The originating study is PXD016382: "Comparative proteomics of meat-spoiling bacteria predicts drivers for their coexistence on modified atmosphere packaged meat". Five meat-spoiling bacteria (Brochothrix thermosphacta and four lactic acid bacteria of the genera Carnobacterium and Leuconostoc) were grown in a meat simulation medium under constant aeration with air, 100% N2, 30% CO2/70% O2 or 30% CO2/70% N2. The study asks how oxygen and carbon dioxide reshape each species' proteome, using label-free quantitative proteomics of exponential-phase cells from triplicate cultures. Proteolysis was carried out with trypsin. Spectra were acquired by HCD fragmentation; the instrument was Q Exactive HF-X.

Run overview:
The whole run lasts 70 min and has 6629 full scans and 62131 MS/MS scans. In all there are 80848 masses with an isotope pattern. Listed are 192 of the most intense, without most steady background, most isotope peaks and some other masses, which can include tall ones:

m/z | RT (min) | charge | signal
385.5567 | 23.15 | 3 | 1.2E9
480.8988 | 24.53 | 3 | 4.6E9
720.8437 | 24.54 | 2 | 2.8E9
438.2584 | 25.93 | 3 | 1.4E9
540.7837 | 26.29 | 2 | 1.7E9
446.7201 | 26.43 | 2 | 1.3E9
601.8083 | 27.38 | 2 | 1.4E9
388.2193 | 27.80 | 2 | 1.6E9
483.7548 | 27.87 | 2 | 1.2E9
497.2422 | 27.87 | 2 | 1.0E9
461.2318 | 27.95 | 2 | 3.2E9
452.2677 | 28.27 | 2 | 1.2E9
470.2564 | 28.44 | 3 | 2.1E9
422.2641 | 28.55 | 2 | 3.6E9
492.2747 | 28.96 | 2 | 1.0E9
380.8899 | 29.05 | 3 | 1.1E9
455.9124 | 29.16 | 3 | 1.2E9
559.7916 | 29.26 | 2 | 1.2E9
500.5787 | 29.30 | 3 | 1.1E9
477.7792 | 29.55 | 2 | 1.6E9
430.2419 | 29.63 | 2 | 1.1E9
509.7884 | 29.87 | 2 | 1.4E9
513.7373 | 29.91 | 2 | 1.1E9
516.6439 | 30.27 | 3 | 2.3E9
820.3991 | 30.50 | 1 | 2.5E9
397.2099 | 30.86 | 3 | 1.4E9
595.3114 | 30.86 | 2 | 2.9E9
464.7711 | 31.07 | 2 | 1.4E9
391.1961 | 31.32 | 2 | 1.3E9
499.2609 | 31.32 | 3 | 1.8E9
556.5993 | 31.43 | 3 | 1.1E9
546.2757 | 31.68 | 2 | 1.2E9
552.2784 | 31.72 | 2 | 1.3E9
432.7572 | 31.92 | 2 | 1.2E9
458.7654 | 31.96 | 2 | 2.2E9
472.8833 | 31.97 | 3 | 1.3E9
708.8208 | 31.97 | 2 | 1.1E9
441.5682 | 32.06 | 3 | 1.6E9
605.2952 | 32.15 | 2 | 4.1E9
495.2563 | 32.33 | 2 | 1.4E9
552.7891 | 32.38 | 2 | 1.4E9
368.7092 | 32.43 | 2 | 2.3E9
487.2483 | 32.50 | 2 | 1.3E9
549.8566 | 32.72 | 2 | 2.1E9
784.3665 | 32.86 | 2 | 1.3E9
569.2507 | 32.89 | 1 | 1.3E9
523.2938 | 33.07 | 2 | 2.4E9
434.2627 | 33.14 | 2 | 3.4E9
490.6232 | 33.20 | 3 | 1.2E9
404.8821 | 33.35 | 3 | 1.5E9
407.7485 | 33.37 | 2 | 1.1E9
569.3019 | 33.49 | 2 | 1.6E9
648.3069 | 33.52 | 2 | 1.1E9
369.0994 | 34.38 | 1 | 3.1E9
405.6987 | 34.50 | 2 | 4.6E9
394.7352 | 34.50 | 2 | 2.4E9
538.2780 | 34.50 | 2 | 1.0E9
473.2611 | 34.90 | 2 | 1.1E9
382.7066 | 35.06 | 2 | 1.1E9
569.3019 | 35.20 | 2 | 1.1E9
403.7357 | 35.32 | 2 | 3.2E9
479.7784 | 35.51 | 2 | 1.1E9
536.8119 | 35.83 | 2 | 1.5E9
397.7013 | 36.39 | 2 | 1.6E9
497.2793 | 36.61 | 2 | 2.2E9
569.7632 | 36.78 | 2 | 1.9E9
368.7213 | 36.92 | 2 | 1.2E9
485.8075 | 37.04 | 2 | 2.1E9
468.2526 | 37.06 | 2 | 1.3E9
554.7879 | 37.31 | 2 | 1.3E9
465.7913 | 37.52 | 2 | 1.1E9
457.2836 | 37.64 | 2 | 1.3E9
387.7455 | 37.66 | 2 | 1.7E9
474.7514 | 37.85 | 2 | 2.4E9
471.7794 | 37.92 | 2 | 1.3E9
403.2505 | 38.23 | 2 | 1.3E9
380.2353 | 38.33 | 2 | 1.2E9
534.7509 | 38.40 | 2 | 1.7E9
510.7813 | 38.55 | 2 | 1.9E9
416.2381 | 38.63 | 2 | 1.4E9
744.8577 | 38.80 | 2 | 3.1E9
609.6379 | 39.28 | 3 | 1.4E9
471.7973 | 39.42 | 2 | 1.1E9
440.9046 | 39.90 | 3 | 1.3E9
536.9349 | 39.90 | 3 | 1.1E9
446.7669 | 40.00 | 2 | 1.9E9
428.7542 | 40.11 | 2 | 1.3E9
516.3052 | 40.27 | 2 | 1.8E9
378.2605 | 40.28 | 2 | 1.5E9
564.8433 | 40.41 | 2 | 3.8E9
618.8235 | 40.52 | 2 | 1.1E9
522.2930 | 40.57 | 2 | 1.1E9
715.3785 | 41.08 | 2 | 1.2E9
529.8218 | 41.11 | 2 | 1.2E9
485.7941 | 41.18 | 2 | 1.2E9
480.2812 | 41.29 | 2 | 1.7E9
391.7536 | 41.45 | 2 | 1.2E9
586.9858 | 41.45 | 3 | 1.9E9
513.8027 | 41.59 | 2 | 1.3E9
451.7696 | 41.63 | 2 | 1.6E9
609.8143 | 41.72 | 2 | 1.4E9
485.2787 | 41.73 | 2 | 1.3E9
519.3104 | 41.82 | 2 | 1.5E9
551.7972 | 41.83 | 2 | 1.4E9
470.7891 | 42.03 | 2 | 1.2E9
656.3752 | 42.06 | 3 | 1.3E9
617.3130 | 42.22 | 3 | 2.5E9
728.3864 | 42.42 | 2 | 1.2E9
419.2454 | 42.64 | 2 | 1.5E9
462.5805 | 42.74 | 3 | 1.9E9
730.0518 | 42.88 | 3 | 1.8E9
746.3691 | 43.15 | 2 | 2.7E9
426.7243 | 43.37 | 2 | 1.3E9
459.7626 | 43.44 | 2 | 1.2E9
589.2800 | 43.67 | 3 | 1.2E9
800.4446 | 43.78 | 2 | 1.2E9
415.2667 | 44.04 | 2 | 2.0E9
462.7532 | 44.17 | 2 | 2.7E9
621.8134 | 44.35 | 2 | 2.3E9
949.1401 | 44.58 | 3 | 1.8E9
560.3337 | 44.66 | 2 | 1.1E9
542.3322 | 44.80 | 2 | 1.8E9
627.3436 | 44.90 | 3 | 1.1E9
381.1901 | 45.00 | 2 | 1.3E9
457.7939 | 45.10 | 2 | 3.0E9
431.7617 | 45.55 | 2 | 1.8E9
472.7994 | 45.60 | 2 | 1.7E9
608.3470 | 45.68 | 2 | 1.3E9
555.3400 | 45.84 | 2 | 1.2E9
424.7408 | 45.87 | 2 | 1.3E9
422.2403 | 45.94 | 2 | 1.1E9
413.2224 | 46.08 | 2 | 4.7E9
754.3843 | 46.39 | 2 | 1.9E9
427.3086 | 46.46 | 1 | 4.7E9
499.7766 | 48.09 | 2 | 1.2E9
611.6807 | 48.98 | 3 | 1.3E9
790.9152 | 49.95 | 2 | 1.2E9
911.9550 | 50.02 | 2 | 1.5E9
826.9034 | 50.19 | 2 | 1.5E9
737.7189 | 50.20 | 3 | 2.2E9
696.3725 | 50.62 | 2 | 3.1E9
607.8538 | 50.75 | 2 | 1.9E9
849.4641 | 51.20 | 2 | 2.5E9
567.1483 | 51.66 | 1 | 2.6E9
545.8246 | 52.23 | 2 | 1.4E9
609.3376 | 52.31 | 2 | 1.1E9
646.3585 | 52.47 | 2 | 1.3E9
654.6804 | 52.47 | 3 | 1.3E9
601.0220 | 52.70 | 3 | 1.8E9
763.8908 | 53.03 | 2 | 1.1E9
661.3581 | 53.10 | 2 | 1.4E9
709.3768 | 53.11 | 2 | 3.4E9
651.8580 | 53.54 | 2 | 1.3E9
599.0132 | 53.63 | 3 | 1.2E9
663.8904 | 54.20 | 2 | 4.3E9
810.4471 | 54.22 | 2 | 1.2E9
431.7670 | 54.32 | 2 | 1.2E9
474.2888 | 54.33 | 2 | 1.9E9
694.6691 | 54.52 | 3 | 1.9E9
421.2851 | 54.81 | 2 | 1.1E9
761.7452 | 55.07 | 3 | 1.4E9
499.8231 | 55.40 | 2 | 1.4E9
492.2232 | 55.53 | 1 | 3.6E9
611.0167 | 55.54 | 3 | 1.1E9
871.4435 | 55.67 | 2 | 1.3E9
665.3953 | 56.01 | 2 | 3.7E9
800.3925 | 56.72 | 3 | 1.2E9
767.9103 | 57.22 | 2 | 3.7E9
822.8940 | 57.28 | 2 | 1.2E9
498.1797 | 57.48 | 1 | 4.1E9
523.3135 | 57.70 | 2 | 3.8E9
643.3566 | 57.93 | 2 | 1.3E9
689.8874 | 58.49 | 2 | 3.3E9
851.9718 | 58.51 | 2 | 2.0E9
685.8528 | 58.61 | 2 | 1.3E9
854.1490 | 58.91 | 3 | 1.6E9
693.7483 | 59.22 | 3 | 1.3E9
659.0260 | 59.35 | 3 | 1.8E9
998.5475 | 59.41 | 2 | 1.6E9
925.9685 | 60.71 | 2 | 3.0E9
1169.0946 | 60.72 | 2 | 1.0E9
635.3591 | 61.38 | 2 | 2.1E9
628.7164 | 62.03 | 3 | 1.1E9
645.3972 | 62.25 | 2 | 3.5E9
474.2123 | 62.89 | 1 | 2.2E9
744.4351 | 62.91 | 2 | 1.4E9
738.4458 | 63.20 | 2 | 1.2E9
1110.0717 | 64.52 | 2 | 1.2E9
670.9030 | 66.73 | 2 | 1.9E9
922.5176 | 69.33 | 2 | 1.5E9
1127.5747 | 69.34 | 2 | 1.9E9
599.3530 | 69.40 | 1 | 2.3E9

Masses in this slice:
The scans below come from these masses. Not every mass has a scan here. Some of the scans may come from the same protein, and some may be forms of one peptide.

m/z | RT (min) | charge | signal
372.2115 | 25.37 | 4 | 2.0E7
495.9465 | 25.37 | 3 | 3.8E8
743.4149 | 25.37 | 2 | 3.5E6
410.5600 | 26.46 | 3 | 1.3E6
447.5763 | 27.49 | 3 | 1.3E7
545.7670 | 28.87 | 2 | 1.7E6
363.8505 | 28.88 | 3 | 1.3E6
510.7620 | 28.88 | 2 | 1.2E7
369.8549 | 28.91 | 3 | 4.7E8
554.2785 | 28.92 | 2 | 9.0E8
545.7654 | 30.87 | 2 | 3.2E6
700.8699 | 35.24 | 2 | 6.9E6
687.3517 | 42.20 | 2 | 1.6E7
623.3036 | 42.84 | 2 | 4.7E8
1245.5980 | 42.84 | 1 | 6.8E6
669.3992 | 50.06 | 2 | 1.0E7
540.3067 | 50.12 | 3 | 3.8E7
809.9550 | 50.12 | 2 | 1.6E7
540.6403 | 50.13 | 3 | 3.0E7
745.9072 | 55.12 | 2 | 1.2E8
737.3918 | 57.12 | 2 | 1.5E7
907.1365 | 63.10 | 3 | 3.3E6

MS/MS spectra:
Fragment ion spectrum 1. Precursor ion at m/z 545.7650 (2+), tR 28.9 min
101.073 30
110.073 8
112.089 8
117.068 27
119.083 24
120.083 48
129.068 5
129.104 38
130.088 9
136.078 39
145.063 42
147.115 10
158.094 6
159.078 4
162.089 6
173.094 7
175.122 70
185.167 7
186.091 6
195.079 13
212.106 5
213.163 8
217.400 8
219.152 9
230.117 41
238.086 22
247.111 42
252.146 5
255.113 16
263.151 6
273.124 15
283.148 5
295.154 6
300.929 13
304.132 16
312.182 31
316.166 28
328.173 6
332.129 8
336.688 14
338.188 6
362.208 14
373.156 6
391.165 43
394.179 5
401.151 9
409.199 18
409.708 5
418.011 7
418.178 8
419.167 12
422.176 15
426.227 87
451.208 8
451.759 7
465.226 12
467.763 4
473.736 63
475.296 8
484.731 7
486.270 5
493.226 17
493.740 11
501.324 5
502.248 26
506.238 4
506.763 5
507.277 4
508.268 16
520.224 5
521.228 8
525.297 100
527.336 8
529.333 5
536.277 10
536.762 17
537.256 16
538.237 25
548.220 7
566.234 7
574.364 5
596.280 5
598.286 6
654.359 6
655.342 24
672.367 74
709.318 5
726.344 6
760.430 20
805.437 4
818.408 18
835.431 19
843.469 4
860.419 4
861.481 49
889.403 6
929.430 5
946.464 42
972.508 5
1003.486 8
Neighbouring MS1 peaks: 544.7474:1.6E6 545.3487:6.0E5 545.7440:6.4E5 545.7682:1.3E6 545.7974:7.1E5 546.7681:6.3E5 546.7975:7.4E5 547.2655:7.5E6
Potential peptides: not identified

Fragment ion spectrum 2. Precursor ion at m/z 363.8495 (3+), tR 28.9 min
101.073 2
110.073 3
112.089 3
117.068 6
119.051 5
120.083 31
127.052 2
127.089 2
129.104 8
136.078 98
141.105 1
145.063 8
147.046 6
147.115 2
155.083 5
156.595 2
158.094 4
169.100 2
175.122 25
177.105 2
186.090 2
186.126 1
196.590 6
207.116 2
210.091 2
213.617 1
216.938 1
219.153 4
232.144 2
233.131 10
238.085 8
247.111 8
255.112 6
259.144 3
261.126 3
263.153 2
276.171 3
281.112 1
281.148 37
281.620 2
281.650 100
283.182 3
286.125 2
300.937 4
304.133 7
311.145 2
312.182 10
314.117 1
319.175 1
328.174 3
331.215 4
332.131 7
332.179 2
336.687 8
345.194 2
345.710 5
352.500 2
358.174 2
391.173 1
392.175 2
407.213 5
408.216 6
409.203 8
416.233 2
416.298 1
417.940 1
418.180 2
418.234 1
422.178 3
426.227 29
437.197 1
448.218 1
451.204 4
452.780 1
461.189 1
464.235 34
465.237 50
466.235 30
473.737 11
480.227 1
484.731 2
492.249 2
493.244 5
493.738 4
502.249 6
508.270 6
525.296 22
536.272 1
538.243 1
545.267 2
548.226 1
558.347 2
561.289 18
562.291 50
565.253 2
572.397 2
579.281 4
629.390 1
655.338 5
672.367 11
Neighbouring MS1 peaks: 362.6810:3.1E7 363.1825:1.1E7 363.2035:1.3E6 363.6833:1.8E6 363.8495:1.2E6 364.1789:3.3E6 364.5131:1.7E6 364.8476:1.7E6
Potential peptides: no confident match

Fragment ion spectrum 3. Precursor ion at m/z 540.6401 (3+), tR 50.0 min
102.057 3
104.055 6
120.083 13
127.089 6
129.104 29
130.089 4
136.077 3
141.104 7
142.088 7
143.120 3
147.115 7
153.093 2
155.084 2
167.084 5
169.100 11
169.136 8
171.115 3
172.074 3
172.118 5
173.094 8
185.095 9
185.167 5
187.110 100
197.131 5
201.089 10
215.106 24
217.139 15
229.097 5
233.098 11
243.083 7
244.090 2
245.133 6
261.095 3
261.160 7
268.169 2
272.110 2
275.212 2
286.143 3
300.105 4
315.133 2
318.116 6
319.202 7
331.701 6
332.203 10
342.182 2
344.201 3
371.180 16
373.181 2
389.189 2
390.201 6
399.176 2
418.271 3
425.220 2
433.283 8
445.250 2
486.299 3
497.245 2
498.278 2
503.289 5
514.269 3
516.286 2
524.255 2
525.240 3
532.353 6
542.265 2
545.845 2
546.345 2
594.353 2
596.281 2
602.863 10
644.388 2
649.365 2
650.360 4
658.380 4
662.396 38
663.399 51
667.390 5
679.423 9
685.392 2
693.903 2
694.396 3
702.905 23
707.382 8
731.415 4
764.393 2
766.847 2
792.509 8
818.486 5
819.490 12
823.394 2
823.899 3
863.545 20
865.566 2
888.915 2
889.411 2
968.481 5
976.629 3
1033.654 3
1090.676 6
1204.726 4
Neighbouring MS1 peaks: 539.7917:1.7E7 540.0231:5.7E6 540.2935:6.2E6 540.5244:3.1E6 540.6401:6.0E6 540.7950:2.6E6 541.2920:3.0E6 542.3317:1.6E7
Potential peptides:
* DVAENGGIALFVGTKK isolated at M+1	confident
Labelled peaks: immonium E = 102.06; immonium F = 120.08; y1-H2O = 129.10; y1-NH3 = 130.09; internal VA-CO = 143.12; y1 = 147.12; internal VA = 171.12; internal NG = 172.07; internal AE-CO = 173.09; a2 = 187.11; internal AE = 201.09; b2 = 215.11; internal NGG = 229.10; y2 = 275.21; b3 = 286.14; internal AEN = 315.13; y6-NH3++ = 331.70; internal ALF = 332.20; internal NGGI = 342.18; y4 = 433.28; y5 = 532.35; y11++ = 545.85; y11++ 13C = 546.35; y12-NH3++ = 594.35; y12++ = 602.86; y13-H2O++ = 658.38; y6-NH3 = 662.40; y6-NH3 13C = 663.40; y13++ = 667.39; y6 = 679.42; y14-H2O++ = 693.90; y14-NH3++ = 694.40; y14++ = 702.91; y7 = 792.51; y8 = 863.55; y9 = 976.63; y10 = 1033.65; y11 = 1090.68; y12 = 1204.73

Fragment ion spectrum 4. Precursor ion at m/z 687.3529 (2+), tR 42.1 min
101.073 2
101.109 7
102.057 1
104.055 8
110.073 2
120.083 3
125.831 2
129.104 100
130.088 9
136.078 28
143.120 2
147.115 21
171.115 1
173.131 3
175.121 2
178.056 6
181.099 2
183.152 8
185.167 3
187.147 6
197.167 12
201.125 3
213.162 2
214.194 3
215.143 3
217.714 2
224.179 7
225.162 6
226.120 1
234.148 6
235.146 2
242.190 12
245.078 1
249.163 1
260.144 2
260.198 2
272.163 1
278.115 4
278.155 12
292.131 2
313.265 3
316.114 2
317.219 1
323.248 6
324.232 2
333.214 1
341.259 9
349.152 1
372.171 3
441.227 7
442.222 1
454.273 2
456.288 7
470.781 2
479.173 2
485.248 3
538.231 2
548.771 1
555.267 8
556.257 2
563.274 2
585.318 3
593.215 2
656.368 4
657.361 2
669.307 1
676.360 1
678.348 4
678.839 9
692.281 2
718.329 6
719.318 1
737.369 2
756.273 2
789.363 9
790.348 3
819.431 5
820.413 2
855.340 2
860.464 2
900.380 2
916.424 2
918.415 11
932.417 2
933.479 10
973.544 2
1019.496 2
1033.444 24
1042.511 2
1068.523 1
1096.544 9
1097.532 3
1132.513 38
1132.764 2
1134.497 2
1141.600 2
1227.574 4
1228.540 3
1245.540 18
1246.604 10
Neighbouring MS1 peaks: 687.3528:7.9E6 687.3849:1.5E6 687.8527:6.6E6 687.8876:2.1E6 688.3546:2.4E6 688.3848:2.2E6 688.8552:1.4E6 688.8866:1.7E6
Potential peptides:
* KLVDEAYNYMK	confident
Labelled peaks: a1 = 101.11; immonium E = 102.06; immonium M = 104.06; y1-H2O = 129.10; y1-NH3 = 130.09; immonium Y = 136.08; y1 = 147.12; internal LV-CO = 185.17; internal LV = 213.16; a2 = 214.19; b2-H2O = 224.18; b2-NH3 = 225.16; b2 = 242.19; internal DE = 245.08; y2-H2O = 260.14; internal YN = 278.12; y2 = 278.16; a3 = 313.27; b3-H2O = 323.25; b3-NH3 = 324.23; b3 = 341.26; y3 = 441.23; b4 = 456.29; b9++ = 548.77; y4 = 555.27; b6 = 656.37; p-H2O++ = 678.35; p-NH3++ = 678.84; y5 = 718.33; y6 = 789.36; b7 = 819.43; y7 = 918.42; b8 = 933.48; y8 = 1033.44; b9 = 1096.54; y9 = 1132.51; b10 = 1227.57

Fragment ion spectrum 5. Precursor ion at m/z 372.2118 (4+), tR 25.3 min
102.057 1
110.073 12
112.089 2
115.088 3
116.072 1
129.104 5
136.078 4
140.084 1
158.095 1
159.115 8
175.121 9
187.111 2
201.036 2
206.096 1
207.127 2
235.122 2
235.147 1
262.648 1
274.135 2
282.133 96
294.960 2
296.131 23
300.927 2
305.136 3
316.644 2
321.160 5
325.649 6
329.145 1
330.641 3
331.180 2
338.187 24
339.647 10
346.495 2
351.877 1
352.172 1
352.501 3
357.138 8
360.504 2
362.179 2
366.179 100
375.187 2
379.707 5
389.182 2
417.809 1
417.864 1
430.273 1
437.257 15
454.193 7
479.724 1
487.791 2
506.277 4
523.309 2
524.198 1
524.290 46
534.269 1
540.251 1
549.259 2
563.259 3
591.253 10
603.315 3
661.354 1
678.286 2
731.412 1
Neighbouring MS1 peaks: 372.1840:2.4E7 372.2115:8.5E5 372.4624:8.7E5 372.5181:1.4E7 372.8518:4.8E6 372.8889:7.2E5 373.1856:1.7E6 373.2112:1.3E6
Potential peptides:
* KQAQEAVKDEAIR	fairly confident
Labelled peaks: y1-NH3 = 158.10; y1 = 175.12; y5 = 603.32; y6 = 731.41

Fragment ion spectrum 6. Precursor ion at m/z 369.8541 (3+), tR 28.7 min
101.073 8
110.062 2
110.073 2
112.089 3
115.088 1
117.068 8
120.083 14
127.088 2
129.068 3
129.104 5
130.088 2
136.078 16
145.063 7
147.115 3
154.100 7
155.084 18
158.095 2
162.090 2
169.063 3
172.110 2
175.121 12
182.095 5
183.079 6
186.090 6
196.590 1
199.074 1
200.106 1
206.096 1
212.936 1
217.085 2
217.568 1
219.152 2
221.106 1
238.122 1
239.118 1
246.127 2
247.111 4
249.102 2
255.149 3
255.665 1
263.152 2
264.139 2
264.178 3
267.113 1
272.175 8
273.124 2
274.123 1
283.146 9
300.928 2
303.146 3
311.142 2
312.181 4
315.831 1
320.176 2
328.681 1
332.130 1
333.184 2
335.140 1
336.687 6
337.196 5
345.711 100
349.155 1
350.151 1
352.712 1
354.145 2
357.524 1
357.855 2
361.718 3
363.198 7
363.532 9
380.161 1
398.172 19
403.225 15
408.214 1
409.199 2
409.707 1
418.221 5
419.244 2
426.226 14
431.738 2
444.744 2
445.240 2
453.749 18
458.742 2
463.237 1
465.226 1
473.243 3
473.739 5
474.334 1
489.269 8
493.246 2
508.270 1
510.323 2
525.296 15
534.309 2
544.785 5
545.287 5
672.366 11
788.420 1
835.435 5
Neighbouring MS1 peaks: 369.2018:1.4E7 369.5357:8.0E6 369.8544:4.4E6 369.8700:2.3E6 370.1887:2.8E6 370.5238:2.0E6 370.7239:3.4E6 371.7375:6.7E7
Potential peptides:
* SGQYFVNHR	confident
Labelled peaks: immonium Q = 101.07; immonium H = 110.07; immonium R-NH3 = 112.09; a2 = 117.07; immonium F = 120.08; immonium Y = 136.08; b2 = 145.06; y1-NH3 = 158.10; y1 = 175.12; y4++ = 263.15; b3 = 273.12; y2 = 312.18; y5++ = 336.69; internal GQY = 349.16; y3-H2O = 408.21; y3-NH3 = 409.20; y6-NH3++ = 409.71; y6++ = 418.22; y3 = 426.23; y7-NH3++ = 473.74; y4-NH3 = 508.27; y4 = 525.30; y5 = 672.37; y6 = 835.44

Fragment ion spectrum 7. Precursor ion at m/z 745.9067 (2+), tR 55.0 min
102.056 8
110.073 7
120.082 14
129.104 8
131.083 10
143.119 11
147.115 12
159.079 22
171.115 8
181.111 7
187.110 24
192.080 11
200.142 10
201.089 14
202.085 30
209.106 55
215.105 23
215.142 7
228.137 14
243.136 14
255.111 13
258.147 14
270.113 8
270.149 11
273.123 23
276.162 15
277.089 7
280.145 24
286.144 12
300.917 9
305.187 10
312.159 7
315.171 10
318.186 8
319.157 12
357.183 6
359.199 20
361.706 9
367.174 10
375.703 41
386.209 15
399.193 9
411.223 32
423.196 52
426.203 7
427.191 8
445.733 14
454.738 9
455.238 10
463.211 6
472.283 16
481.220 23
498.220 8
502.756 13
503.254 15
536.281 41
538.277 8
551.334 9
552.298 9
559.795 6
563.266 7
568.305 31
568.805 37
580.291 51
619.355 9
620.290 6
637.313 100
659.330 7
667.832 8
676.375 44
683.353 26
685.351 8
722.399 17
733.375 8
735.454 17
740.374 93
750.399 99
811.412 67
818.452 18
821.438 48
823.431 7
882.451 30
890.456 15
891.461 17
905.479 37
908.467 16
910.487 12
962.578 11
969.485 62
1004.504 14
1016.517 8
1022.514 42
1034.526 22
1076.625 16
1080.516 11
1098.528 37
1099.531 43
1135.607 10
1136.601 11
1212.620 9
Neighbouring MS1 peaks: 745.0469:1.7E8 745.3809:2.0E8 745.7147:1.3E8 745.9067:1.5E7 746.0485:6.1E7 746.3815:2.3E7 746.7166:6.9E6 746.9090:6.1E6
Potential peptides:
* DVAENGGIALFVGTK	fairly confident
Labelled peaks: immonium E = 102.06; immonium F = 120.08; y1-H2O = 129.10; y1 = 147.12; a2 = 187.11; b2 = 215.11; a3 = 258.15; b3 = 286.14; y3 = 305.19; y5 = 551.33; y7 = 735.45; y10 = 962.58; y11 = 1076.63
Likely co-fragmented peptide: AHASNVGIASNLESAAGFLM[Oxidation]EK [z=3] - b2 = 209.11; y2 = 276.16; b3 = 280.15; y3 = 423.20; b5 = 481.22; y4 = 536.28; b6 = 580.29; b7 = 637.31; y5 = 683.35; y6 = 740.37; b8 = 750.40; y7 = 811.41; b9 = 821.44; y8 = 882.45; b10 = 908.47; y9 = 969.49; b11 = 1022.51; y10 = 1098.53; b12 = 1135.61

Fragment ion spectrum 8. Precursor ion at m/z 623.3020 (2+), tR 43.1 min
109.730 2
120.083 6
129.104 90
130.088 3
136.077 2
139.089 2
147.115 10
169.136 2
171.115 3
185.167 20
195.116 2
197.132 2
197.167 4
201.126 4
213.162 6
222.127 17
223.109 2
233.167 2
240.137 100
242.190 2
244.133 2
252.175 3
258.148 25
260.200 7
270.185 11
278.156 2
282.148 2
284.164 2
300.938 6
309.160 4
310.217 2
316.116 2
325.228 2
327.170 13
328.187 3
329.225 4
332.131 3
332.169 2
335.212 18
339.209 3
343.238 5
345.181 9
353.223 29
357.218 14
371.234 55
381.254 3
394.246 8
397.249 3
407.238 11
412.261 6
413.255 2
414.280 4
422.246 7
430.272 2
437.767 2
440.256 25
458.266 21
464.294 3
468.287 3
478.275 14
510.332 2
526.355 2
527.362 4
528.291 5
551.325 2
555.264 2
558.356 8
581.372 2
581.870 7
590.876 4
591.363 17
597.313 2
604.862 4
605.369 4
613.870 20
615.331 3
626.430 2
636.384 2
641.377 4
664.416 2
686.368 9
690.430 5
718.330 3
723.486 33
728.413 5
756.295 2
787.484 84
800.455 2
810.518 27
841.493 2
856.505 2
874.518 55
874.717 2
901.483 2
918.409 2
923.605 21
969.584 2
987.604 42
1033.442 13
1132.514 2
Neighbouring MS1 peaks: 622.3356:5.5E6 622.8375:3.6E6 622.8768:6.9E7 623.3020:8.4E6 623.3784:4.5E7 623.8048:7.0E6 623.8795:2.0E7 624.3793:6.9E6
Compared with scan 4, the neutral mass is about 128.10 Da lighter. The peaks in common include scan 4's y1, y2, y4, y5, y7, y8 and y9. Moved by the same mass: that scan's b3 to 213.16 (b2 here), b4 to 328.19 (b3 here).
Potential peptides:
* LVDEAYNYMK	fairly confident
Labelled peaks: y1-H2O = 129.10; y1-NH3 = 130.09; immonium Y = 136.08; y1 = 147.12; a2 = 185.17; b2 = 213.16; y2 = 278.16; b3 = 328.19; y4 = 555.26; y5 = 718.33; y7 = 918.41; y8 = 1033.44; y9 = 1132.51
Likely co-fragmented peptide: EKLSPVLAM[Oxidation]IK [z=2] - b2 = 258.15; y2 = 260.20; b3 = 371.23; y3 = 407.24; b4 = 458.27; y4 = 478.28; y5 = 591.36; y6 = 690.43; y7 = 787.48; y8 = 874.52; y9 = 987.60

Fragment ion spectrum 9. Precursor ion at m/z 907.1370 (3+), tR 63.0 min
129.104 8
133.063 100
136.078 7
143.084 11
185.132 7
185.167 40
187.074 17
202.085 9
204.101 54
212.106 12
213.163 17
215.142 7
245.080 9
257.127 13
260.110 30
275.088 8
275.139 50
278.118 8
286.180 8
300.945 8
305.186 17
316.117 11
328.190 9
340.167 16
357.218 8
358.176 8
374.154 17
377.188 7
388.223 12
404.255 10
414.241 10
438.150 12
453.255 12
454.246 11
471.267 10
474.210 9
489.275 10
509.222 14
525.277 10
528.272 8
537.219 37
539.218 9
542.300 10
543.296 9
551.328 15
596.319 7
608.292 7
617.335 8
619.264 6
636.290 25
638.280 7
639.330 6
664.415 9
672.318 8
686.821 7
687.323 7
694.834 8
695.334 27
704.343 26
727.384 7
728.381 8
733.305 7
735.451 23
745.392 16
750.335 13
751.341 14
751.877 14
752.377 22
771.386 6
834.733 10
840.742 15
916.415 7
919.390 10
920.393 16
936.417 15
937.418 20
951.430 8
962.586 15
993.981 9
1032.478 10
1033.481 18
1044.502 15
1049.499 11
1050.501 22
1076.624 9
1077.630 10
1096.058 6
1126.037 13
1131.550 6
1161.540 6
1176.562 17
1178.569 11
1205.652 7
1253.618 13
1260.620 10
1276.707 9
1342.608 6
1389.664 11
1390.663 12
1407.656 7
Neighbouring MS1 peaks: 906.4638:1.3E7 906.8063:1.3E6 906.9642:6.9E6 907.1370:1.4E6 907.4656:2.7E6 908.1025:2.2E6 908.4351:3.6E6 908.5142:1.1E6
Potential peptides:
* LVDEAYNYMKDVAENGGIALFVGTK isolated at M+2	leaning
* LVDEAYN[Deamidated]YMKDVAENGGIALFVGTK isolated at M+1	doubtful
The extra dalton could be deamidation or an isotope peak.
Labelled peaks (top candidate): y1-H2O = 129.10; immonium Y = 136.08; a2 = 185.17; b2 = 213.16; y3 = 305.19; b3 = 328.19; y4 = 404.26; b5 = 528.27; y5 = 551.33; y6 = 664.42; y7 = 735.45; b8-NH3 = 951.43; y10 = 962.59; y11 = 1076.62; y11 13C = 1077.63; y12 = 1205.65; y13 = 1276.71; b11 = 1342.61

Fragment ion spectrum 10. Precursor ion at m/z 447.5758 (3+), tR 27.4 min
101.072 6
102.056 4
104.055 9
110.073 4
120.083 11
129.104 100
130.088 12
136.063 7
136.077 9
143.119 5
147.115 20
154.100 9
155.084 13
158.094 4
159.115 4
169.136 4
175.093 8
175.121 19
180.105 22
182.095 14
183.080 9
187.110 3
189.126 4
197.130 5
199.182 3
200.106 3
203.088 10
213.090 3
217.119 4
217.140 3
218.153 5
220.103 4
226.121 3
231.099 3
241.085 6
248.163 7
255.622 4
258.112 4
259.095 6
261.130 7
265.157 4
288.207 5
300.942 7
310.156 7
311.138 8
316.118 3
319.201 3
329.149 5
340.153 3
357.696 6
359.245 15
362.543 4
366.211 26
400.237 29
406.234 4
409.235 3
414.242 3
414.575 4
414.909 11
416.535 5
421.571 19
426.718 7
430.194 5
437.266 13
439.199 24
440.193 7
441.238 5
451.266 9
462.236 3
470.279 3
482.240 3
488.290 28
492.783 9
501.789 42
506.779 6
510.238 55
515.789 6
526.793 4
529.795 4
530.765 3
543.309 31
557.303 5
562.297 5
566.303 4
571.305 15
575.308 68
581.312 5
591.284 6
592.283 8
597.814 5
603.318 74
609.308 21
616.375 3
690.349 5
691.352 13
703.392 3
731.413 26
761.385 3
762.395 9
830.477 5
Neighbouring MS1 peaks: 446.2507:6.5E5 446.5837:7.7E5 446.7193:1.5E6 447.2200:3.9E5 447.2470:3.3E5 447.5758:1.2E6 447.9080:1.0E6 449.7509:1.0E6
Compared with scan 5, this peptide measures about 145.11 Da lighter. Recurring here: scan 5's y1, y5 and y6.
Potential peptides:
* [Gln->pyro-Glu]-QAQEAVKDEAIR	fairly confident
Labelled peaks: immonium Q = 101.07; immonium E = 102.06; a2 = 155.08; y1-NH3 = 158.09; y1 = 175.12; b2 = 183.08; y2 = 288.21; b3 = 311.14; internal DEA = 316.12; internal AQE = 329.15; y6-NH3++ = 357.70; y3 = 359.25; y6++ = 366.21; internal AVKD = 414.24; y8++ = 451.27; y4-H2O = 470.28; y4 = 488.29; y9-H2O++ = 506.78; y9++ = 515.79; y10-NH3++ = 571.31; b6-H2O = 592.28; y5 = 603.32; y6 = 731.41; y7 = 830.48
Likely co-fragmented peptide: MAVEETGR [z=2] - b2 = 203.09; y4 = 462.24; y5 = 591.28; y6 = 690.35; y7 = 761.39

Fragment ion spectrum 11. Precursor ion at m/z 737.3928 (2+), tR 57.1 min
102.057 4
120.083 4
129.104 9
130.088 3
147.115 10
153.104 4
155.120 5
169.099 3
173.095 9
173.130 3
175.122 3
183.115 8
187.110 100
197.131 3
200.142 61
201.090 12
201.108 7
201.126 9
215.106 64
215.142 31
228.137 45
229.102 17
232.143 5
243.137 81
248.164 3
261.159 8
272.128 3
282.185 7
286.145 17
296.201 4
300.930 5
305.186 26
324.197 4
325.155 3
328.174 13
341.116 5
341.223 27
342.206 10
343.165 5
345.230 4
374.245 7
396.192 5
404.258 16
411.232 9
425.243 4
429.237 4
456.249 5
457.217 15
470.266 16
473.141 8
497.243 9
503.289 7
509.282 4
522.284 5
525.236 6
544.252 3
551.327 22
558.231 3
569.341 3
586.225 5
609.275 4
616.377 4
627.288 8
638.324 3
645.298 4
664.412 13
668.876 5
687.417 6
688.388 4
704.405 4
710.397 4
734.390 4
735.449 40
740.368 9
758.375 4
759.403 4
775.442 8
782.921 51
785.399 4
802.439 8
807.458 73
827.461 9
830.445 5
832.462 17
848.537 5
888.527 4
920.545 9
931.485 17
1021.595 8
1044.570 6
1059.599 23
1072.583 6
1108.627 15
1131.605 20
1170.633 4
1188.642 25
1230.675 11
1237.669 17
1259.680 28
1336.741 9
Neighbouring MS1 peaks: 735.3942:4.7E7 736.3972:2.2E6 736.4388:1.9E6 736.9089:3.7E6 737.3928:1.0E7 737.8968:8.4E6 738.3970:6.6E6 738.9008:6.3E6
Relative to scan 7, the neutral mass is about 17.03 Da lighter. The peaks in common include scan 7's b2, b3, y1, y3, y5 and y7. Moved by the same mass: scan 7's y11 to 1059.60.
Potential peptides:
* DVAEN[Ammonia-loss]GGIALFVGTK	tentative
Labelled peaks: immonium E = 102.06; immonium F = 120.08; y1-H2O = 129.10; y1-NH3 = 130.09; y1 = 147.12; a2 = 187.11; b2 = 215.11; internal GGI = 228.14; y2 = 248.16; b3 = 286.15; y3 = 305.19; internal N[Ammonia-loss]GGI = 325.16; internal EN[Ammonia-loss]GG = 341.12; y4 = 404.26; y5 = 551.33; y6 = 664.41; y7 = 735.45; y8 = 848.54; y9-NH3 = 888.53; y11 = 1059.60; y12-H2O = 1170.63; y12 = 1188.64; y13 = 1259.68

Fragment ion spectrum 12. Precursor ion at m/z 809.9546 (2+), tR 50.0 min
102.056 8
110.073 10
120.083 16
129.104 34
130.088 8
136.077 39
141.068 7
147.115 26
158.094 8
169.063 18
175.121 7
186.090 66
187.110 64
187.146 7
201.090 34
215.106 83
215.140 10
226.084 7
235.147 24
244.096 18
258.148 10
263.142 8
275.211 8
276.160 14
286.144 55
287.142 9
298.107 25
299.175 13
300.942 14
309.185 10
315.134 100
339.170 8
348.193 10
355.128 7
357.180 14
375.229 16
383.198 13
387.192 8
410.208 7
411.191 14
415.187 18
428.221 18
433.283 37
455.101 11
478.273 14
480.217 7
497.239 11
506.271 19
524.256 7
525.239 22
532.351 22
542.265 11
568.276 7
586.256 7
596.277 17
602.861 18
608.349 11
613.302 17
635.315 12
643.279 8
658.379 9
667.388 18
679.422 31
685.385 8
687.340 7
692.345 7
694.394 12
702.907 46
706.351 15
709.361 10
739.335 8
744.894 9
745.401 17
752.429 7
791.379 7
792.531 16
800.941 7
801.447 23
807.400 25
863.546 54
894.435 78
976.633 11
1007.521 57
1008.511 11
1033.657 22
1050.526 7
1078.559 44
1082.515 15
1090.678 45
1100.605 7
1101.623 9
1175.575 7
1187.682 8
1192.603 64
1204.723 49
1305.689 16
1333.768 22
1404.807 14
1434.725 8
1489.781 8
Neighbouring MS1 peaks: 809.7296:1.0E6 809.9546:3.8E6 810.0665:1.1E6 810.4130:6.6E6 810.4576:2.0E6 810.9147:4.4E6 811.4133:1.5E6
Against scan 7, the neutral mass is about 128.10 Da heavier. Recurring here: scan 7's b2, b3 and y1. Moved by the same mass: that scan's y3 to 433.28 (y4 here), y5 to 679.42 (y6 here), y7 to 863.55 (y8 here), y10 to 1090.68 (y11 here), y11 to 1204.72 (y12 here).
Potential peptides:
* DVAENGGIALFVGTKK	confident
Labelled peaks: immonium E = 102.06; immonium F = 120.08; y1-H2O = 129.10; y1-NH3 = 130.09; y1 = 147.12; a2 = 187.11; b2 = 215.11; a3 = 258.15; y2 = 275.21; b3 = 286.14; internal GGIA = 299.18; a4 = 387.19; b4 = 415.19; y4 = 433.28; y5 = 532.35; b6 = 586.26; y12++ = 602.86; b7 = 643.28; y13-H2O++ = 658.38; y13++ = 667.39; y6 = 679.42; y14-NH3++ = 694.39; y14++ = 702.91; b8-NH3 = 739.34; p-NH3++ = 801.45; y8 = 863.55; y9 = 976.63; y10 = 1033.66; y11 = 1090.68; y12 = 1204.72; y13 = 1333.77; y14 = 1404.81
Likely co-fragmented peptide: ANELNALSTAEMVEK [z=2] - b2 = 186.09; y2 = 276.16; b3 = 315.13; y3 = 375.23; b4 = 428.22; y4 = 506.27; b5 = 542.27; b6 = 613.30; y5 = 635.32; y6 = 706.35; y7 = 807.40; y8 = 894.44; y9 = 1007.52; y10 = 1078.56; y11 = 1192.60; y12 = 1305.69

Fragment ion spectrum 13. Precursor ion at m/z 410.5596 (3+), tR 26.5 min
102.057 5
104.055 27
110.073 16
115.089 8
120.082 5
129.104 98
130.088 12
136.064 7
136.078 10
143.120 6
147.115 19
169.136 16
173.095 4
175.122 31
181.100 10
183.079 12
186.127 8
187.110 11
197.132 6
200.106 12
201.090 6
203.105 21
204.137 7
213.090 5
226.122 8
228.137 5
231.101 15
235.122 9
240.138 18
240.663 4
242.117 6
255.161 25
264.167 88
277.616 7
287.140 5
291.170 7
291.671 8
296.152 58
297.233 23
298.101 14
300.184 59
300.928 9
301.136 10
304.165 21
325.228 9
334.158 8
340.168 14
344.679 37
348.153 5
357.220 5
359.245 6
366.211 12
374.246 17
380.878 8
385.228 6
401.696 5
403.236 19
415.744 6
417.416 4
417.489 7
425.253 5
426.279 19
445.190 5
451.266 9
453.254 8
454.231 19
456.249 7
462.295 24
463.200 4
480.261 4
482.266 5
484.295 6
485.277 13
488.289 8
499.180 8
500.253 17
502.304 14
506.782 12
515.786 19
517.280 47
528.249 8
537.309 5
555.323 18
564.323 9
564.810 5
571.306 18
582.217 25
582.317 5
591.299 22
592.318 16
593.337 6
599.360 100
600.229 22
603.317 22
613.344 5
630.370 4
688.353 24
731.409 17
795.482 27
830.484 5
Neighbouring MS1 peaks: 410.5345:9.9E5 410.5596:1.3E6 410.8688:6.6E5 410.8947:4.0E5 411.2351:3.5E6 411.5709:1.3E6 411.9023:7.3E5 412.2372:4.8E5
Compared with scan 5, the neutral mass is about 256.16 Da lighter. The peaks in common include scan 5's y1, y5 and y6.
Potential peptides:
* AQEAVKDEAIR	fairly confident
Labelled peaks: immonium E = 102.06; y1 = 175.12; b2-NH3 = 183.08; b2 = 200.11; y3 = 359.25; y6++ = 366.21; y7++ = 415.74; y8++ = 451.27; y4 = 488.29; y9-H2O++ = 506.78; y9++ = 515.79; y10-NH3++ = 571.31; y5 = 603.32; y6 = 731.41; y7 = 830.48

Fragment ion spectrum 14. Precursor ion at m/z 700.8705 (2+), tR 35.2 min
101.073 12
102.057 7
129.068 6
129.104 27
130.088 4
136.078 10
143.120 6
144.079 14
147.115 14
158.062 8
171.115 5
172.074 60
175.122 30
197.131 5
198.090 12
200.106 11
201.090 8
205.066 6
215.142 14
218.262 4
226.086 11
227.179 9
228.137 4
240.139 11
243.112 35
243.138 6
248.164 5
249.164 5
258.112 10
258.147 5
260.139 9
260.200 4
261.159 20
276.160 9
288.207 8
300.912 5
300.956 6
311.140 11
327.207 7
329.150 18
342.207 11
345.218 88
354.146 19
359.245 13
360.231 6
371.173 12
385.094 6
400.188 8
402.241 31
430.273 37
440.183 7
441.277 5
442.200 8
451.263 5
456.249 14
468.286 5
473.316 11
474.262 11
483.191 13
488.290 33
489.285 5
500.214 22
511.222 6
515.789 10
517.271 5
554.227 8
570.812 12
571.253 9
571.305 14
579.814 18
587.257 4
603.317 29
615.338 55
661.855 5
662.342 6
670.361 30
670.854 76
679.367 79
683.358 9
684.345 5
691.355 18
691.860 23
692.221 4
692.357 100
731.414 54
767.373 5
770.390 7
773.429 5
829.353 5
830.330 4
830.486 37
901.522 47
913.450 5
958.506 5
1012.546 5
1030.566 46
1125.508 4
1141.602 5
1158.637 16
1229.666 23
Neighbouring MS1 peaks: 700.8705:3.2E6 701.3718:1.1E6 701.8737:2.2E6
Against scan 10, this peptide measures about 60.02 Da heavier. Recurring here: that scan's y2, y3, y4, y5, y6, y7, y8++ and y9++.
Potential peptides:
* [Carbamyl]-QAQEAVKDEAIR	fairly confident
Labelled peaks: immonium Q = 101.07; immonium E = 102.06; internal AV-CO = 143.12; a1 = 144.08; internal AV = 171.12; b1 = 172.07; y1 = 175.12; internal AQ = 200.11; internal EA = 201.09; b2-NH3 = 226.09; b2 = 243.11; internal QE = 258.11; y2 = 288.21; internal AQE-H2O = 311.14; internal AQE = 329.15; b3-NH3 = 354.15; y3 = 359.25; b3 = 371.17; internal AQEA = 400.19; y8++ = 451.26; b4-NH3 = 483.19; y4 = 488.29; b4 = 500.21; y9++ = 515.79; b5-NH3 = 554.23; y10-H2O++ = 570.81; b5 = 571.25; y10-NH3++ = 571.31; y10++ = 579.81; y5 = 603.32; y11++ = 615.34; p-H2O++ = 691.86; p-NH3++ = 692.36; y6 = 731.41; y7 = 830.49; y8 = 901.52; b8 = 913.45; y9 = 1030.57; y10-NH3 = 1141.60; y10 = 1158.64; y11 = 1229.67

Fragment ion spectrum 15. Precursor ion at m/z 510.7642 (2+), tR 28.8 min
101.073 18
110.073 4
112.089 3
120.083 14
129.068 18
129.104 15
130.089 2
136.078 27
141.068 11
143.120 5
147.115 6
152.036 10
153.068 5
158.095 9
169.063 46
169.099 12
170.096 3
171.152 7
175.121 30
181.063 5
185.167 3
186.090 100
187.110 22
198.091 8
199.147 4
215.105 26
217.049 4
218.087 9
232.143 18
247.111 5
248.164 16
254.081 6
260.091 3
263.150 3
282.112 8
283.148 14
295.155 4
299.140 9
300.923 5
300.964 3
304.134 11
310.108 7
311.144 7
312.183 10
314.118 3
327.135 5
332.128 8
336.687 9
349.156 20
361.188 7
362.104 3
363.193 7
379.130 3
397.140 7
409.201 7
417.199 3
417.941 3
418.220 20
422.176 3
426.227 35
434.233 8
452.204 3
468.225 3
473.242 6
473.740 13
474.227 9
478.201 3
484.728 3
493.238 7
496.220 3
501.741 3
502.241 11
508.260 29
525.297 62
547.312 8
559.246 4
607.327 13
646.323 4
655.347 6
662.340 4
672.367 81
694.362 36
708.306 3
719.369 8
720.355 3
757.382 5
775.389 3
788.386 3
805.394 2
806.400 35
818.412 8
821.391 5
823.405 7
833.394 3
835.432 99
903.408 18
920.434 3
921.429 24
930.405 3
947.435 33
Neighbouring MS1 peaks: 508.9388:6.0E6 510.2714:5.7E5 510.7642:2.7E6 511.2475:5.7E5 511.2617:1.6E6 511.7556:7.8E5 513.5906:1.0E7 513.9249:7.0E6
Compared with scan 6, this peptide measures about 87.03 Da lighter. The two peak together, so the shorter may have broken off the longer in the ion source. The peaks in common include scan 6's y2, y3, y4, y4++, y5, y5++, y6 and y6++.
Potential peptides:
* GQYFVNHR	confident
Labelled peaks: immonium Q = 101.07; immonium H = 110.07; immonium R-NH3 = 112.09; immonium F = 120.08; immonium Y = 136.08; a2 = 158.10; b2-NH3 = 169.06; y1 = 175.12; b2 = 186.09; y4++ = 263.15; internal YF-CO = 283.15; y2-NH3 = 295.16; internal YF = 311.14; y2 = 312.18; b3-NH3 = 332.13; y5++ = 336.69; b3 = 349.16; y3-NH3 = 409.20; y6++ = 418.22; y3 = 426.23; y7-NH3++ = 473.74; y4 = 525.30; y5-NH3 = 655.35; y5 = 672.37; y6-NH3 = 818.41; y6 = 835.43

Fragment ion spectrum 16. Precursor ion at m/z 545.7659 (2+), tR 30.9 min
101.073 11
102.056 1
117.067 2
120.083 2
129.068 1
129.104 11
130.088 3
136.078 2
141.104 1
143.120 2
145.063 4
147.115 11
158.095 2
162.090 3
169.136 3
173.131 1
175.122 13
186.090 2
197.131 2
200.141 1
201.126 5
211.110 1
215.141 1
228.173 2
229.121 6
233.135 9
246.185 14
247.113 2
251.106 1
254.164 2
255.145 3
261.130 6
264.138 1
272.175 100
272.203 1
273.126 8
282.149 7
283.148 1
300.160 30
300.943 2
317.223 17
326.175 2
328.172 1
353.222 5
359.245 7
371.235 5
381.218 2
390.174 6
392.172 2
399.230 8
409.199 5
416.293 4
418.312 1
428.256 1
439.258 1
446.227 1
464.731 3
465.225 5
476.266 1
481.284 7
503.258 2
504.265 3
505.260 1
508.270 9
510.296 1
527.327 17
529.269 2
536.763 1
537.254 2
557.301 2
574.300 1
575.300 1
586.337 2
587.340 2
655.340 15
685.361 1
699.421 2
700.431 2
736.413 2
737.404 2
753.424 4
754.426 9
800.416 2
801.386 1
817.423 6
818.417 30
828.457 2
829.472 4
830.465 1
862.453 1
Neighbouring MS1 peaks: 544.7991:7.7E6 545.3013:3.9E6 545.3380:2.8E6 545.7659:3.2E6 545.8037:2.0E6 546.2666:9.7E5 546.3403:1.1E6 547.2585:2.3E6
Potential peptides:
* SGQYFVN[Ammonia-loss]HR	tentative
Labelled peaks: immonium Q = 101.07; a2 = 117.07; immonium F = 120.08; immonium Y = 136.08; b2 = 145.06; y1-NH3 = 158.10; y1 = 175.12; b3 = 273.13; y5++ = 328.17; y3-NH3 = 392.17; y3 = 409.20; y7-NH3++ = 465.23; y4 = 508.27; p-H2O++ = 536.76; p-NH3++ = 537.25; y5 = 655.34; y6-NH3 = 801.39

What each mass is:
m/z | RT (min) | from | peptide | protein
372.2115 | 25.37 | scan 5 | KQAQEAVKDEAIR | rpsB
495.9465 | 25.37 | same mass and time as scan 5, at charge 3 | KQAQEAVKDEAIR | rpsB
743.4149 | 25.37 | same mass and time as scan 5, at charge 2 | KQAQEAVKDEAIR | rpsB
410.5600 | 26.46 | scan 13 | AQEAVKDEAIR | rpsB
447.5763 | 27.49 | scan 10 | [Gln->pyro-Glu]-QAQEAVKDEAIR | rpsB
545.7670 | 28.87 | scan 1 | unknown | -
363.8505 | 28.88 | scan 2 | unknown | -
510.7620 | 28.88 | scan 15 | GQYFVNHR | rpsB
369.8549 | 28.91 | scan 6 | SGQYFVNHR | rpsB
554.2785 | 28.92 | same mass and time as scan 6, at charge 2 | SGQYFVNHR | rpsB
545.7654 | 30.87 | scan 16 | SGQYFVN[Ammonia-loss]HR (only a guess) | rpsB, if the peptide is right
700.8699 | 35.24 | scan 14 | [Carbamyl]-QAQEAVKDEAIR | rpsB
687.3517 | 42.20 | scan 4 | KLVDEAYNYMK | rpsB
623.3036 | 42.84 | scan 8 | LVDEAYNYMK | rpsB
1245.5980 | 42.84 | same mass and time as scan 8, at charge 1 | LVDEAYNYMK | rpsB
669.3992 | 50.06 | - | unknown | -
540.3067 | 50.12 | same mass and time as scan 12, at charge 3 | DVAENGGIALFVGTKK | rpsB
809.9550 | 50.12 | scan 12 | DVAENGGIALFVGTKK | rpsB
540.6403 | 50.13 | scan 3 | DVAENGGIALFVGTKK isolated at M+1 | rpsB
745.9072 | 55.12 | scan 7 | DVAENGGIALFVGTK | rpsB
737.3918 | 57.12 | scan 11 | DVAEN[Ammonia-loss]GGIALFVGTK (uncertain) | rpsB, if the peptide is right
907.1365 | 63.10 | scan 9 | LVDEAYNYMKDVAENGGIALFVGTK isolated at M+2 (uncertain) | rpsB

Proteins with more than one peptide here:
- Scans 3, 4, 5, 6, 7, 8, 9, 10, 12, 13, 14 and 15: 10 peptides of Small ribosomal subunit protein uS2 (rpsB, A0AAW9K438). These scans cover residues 48-95 of its 264 residues. Scans 11 and 16 may belong here too.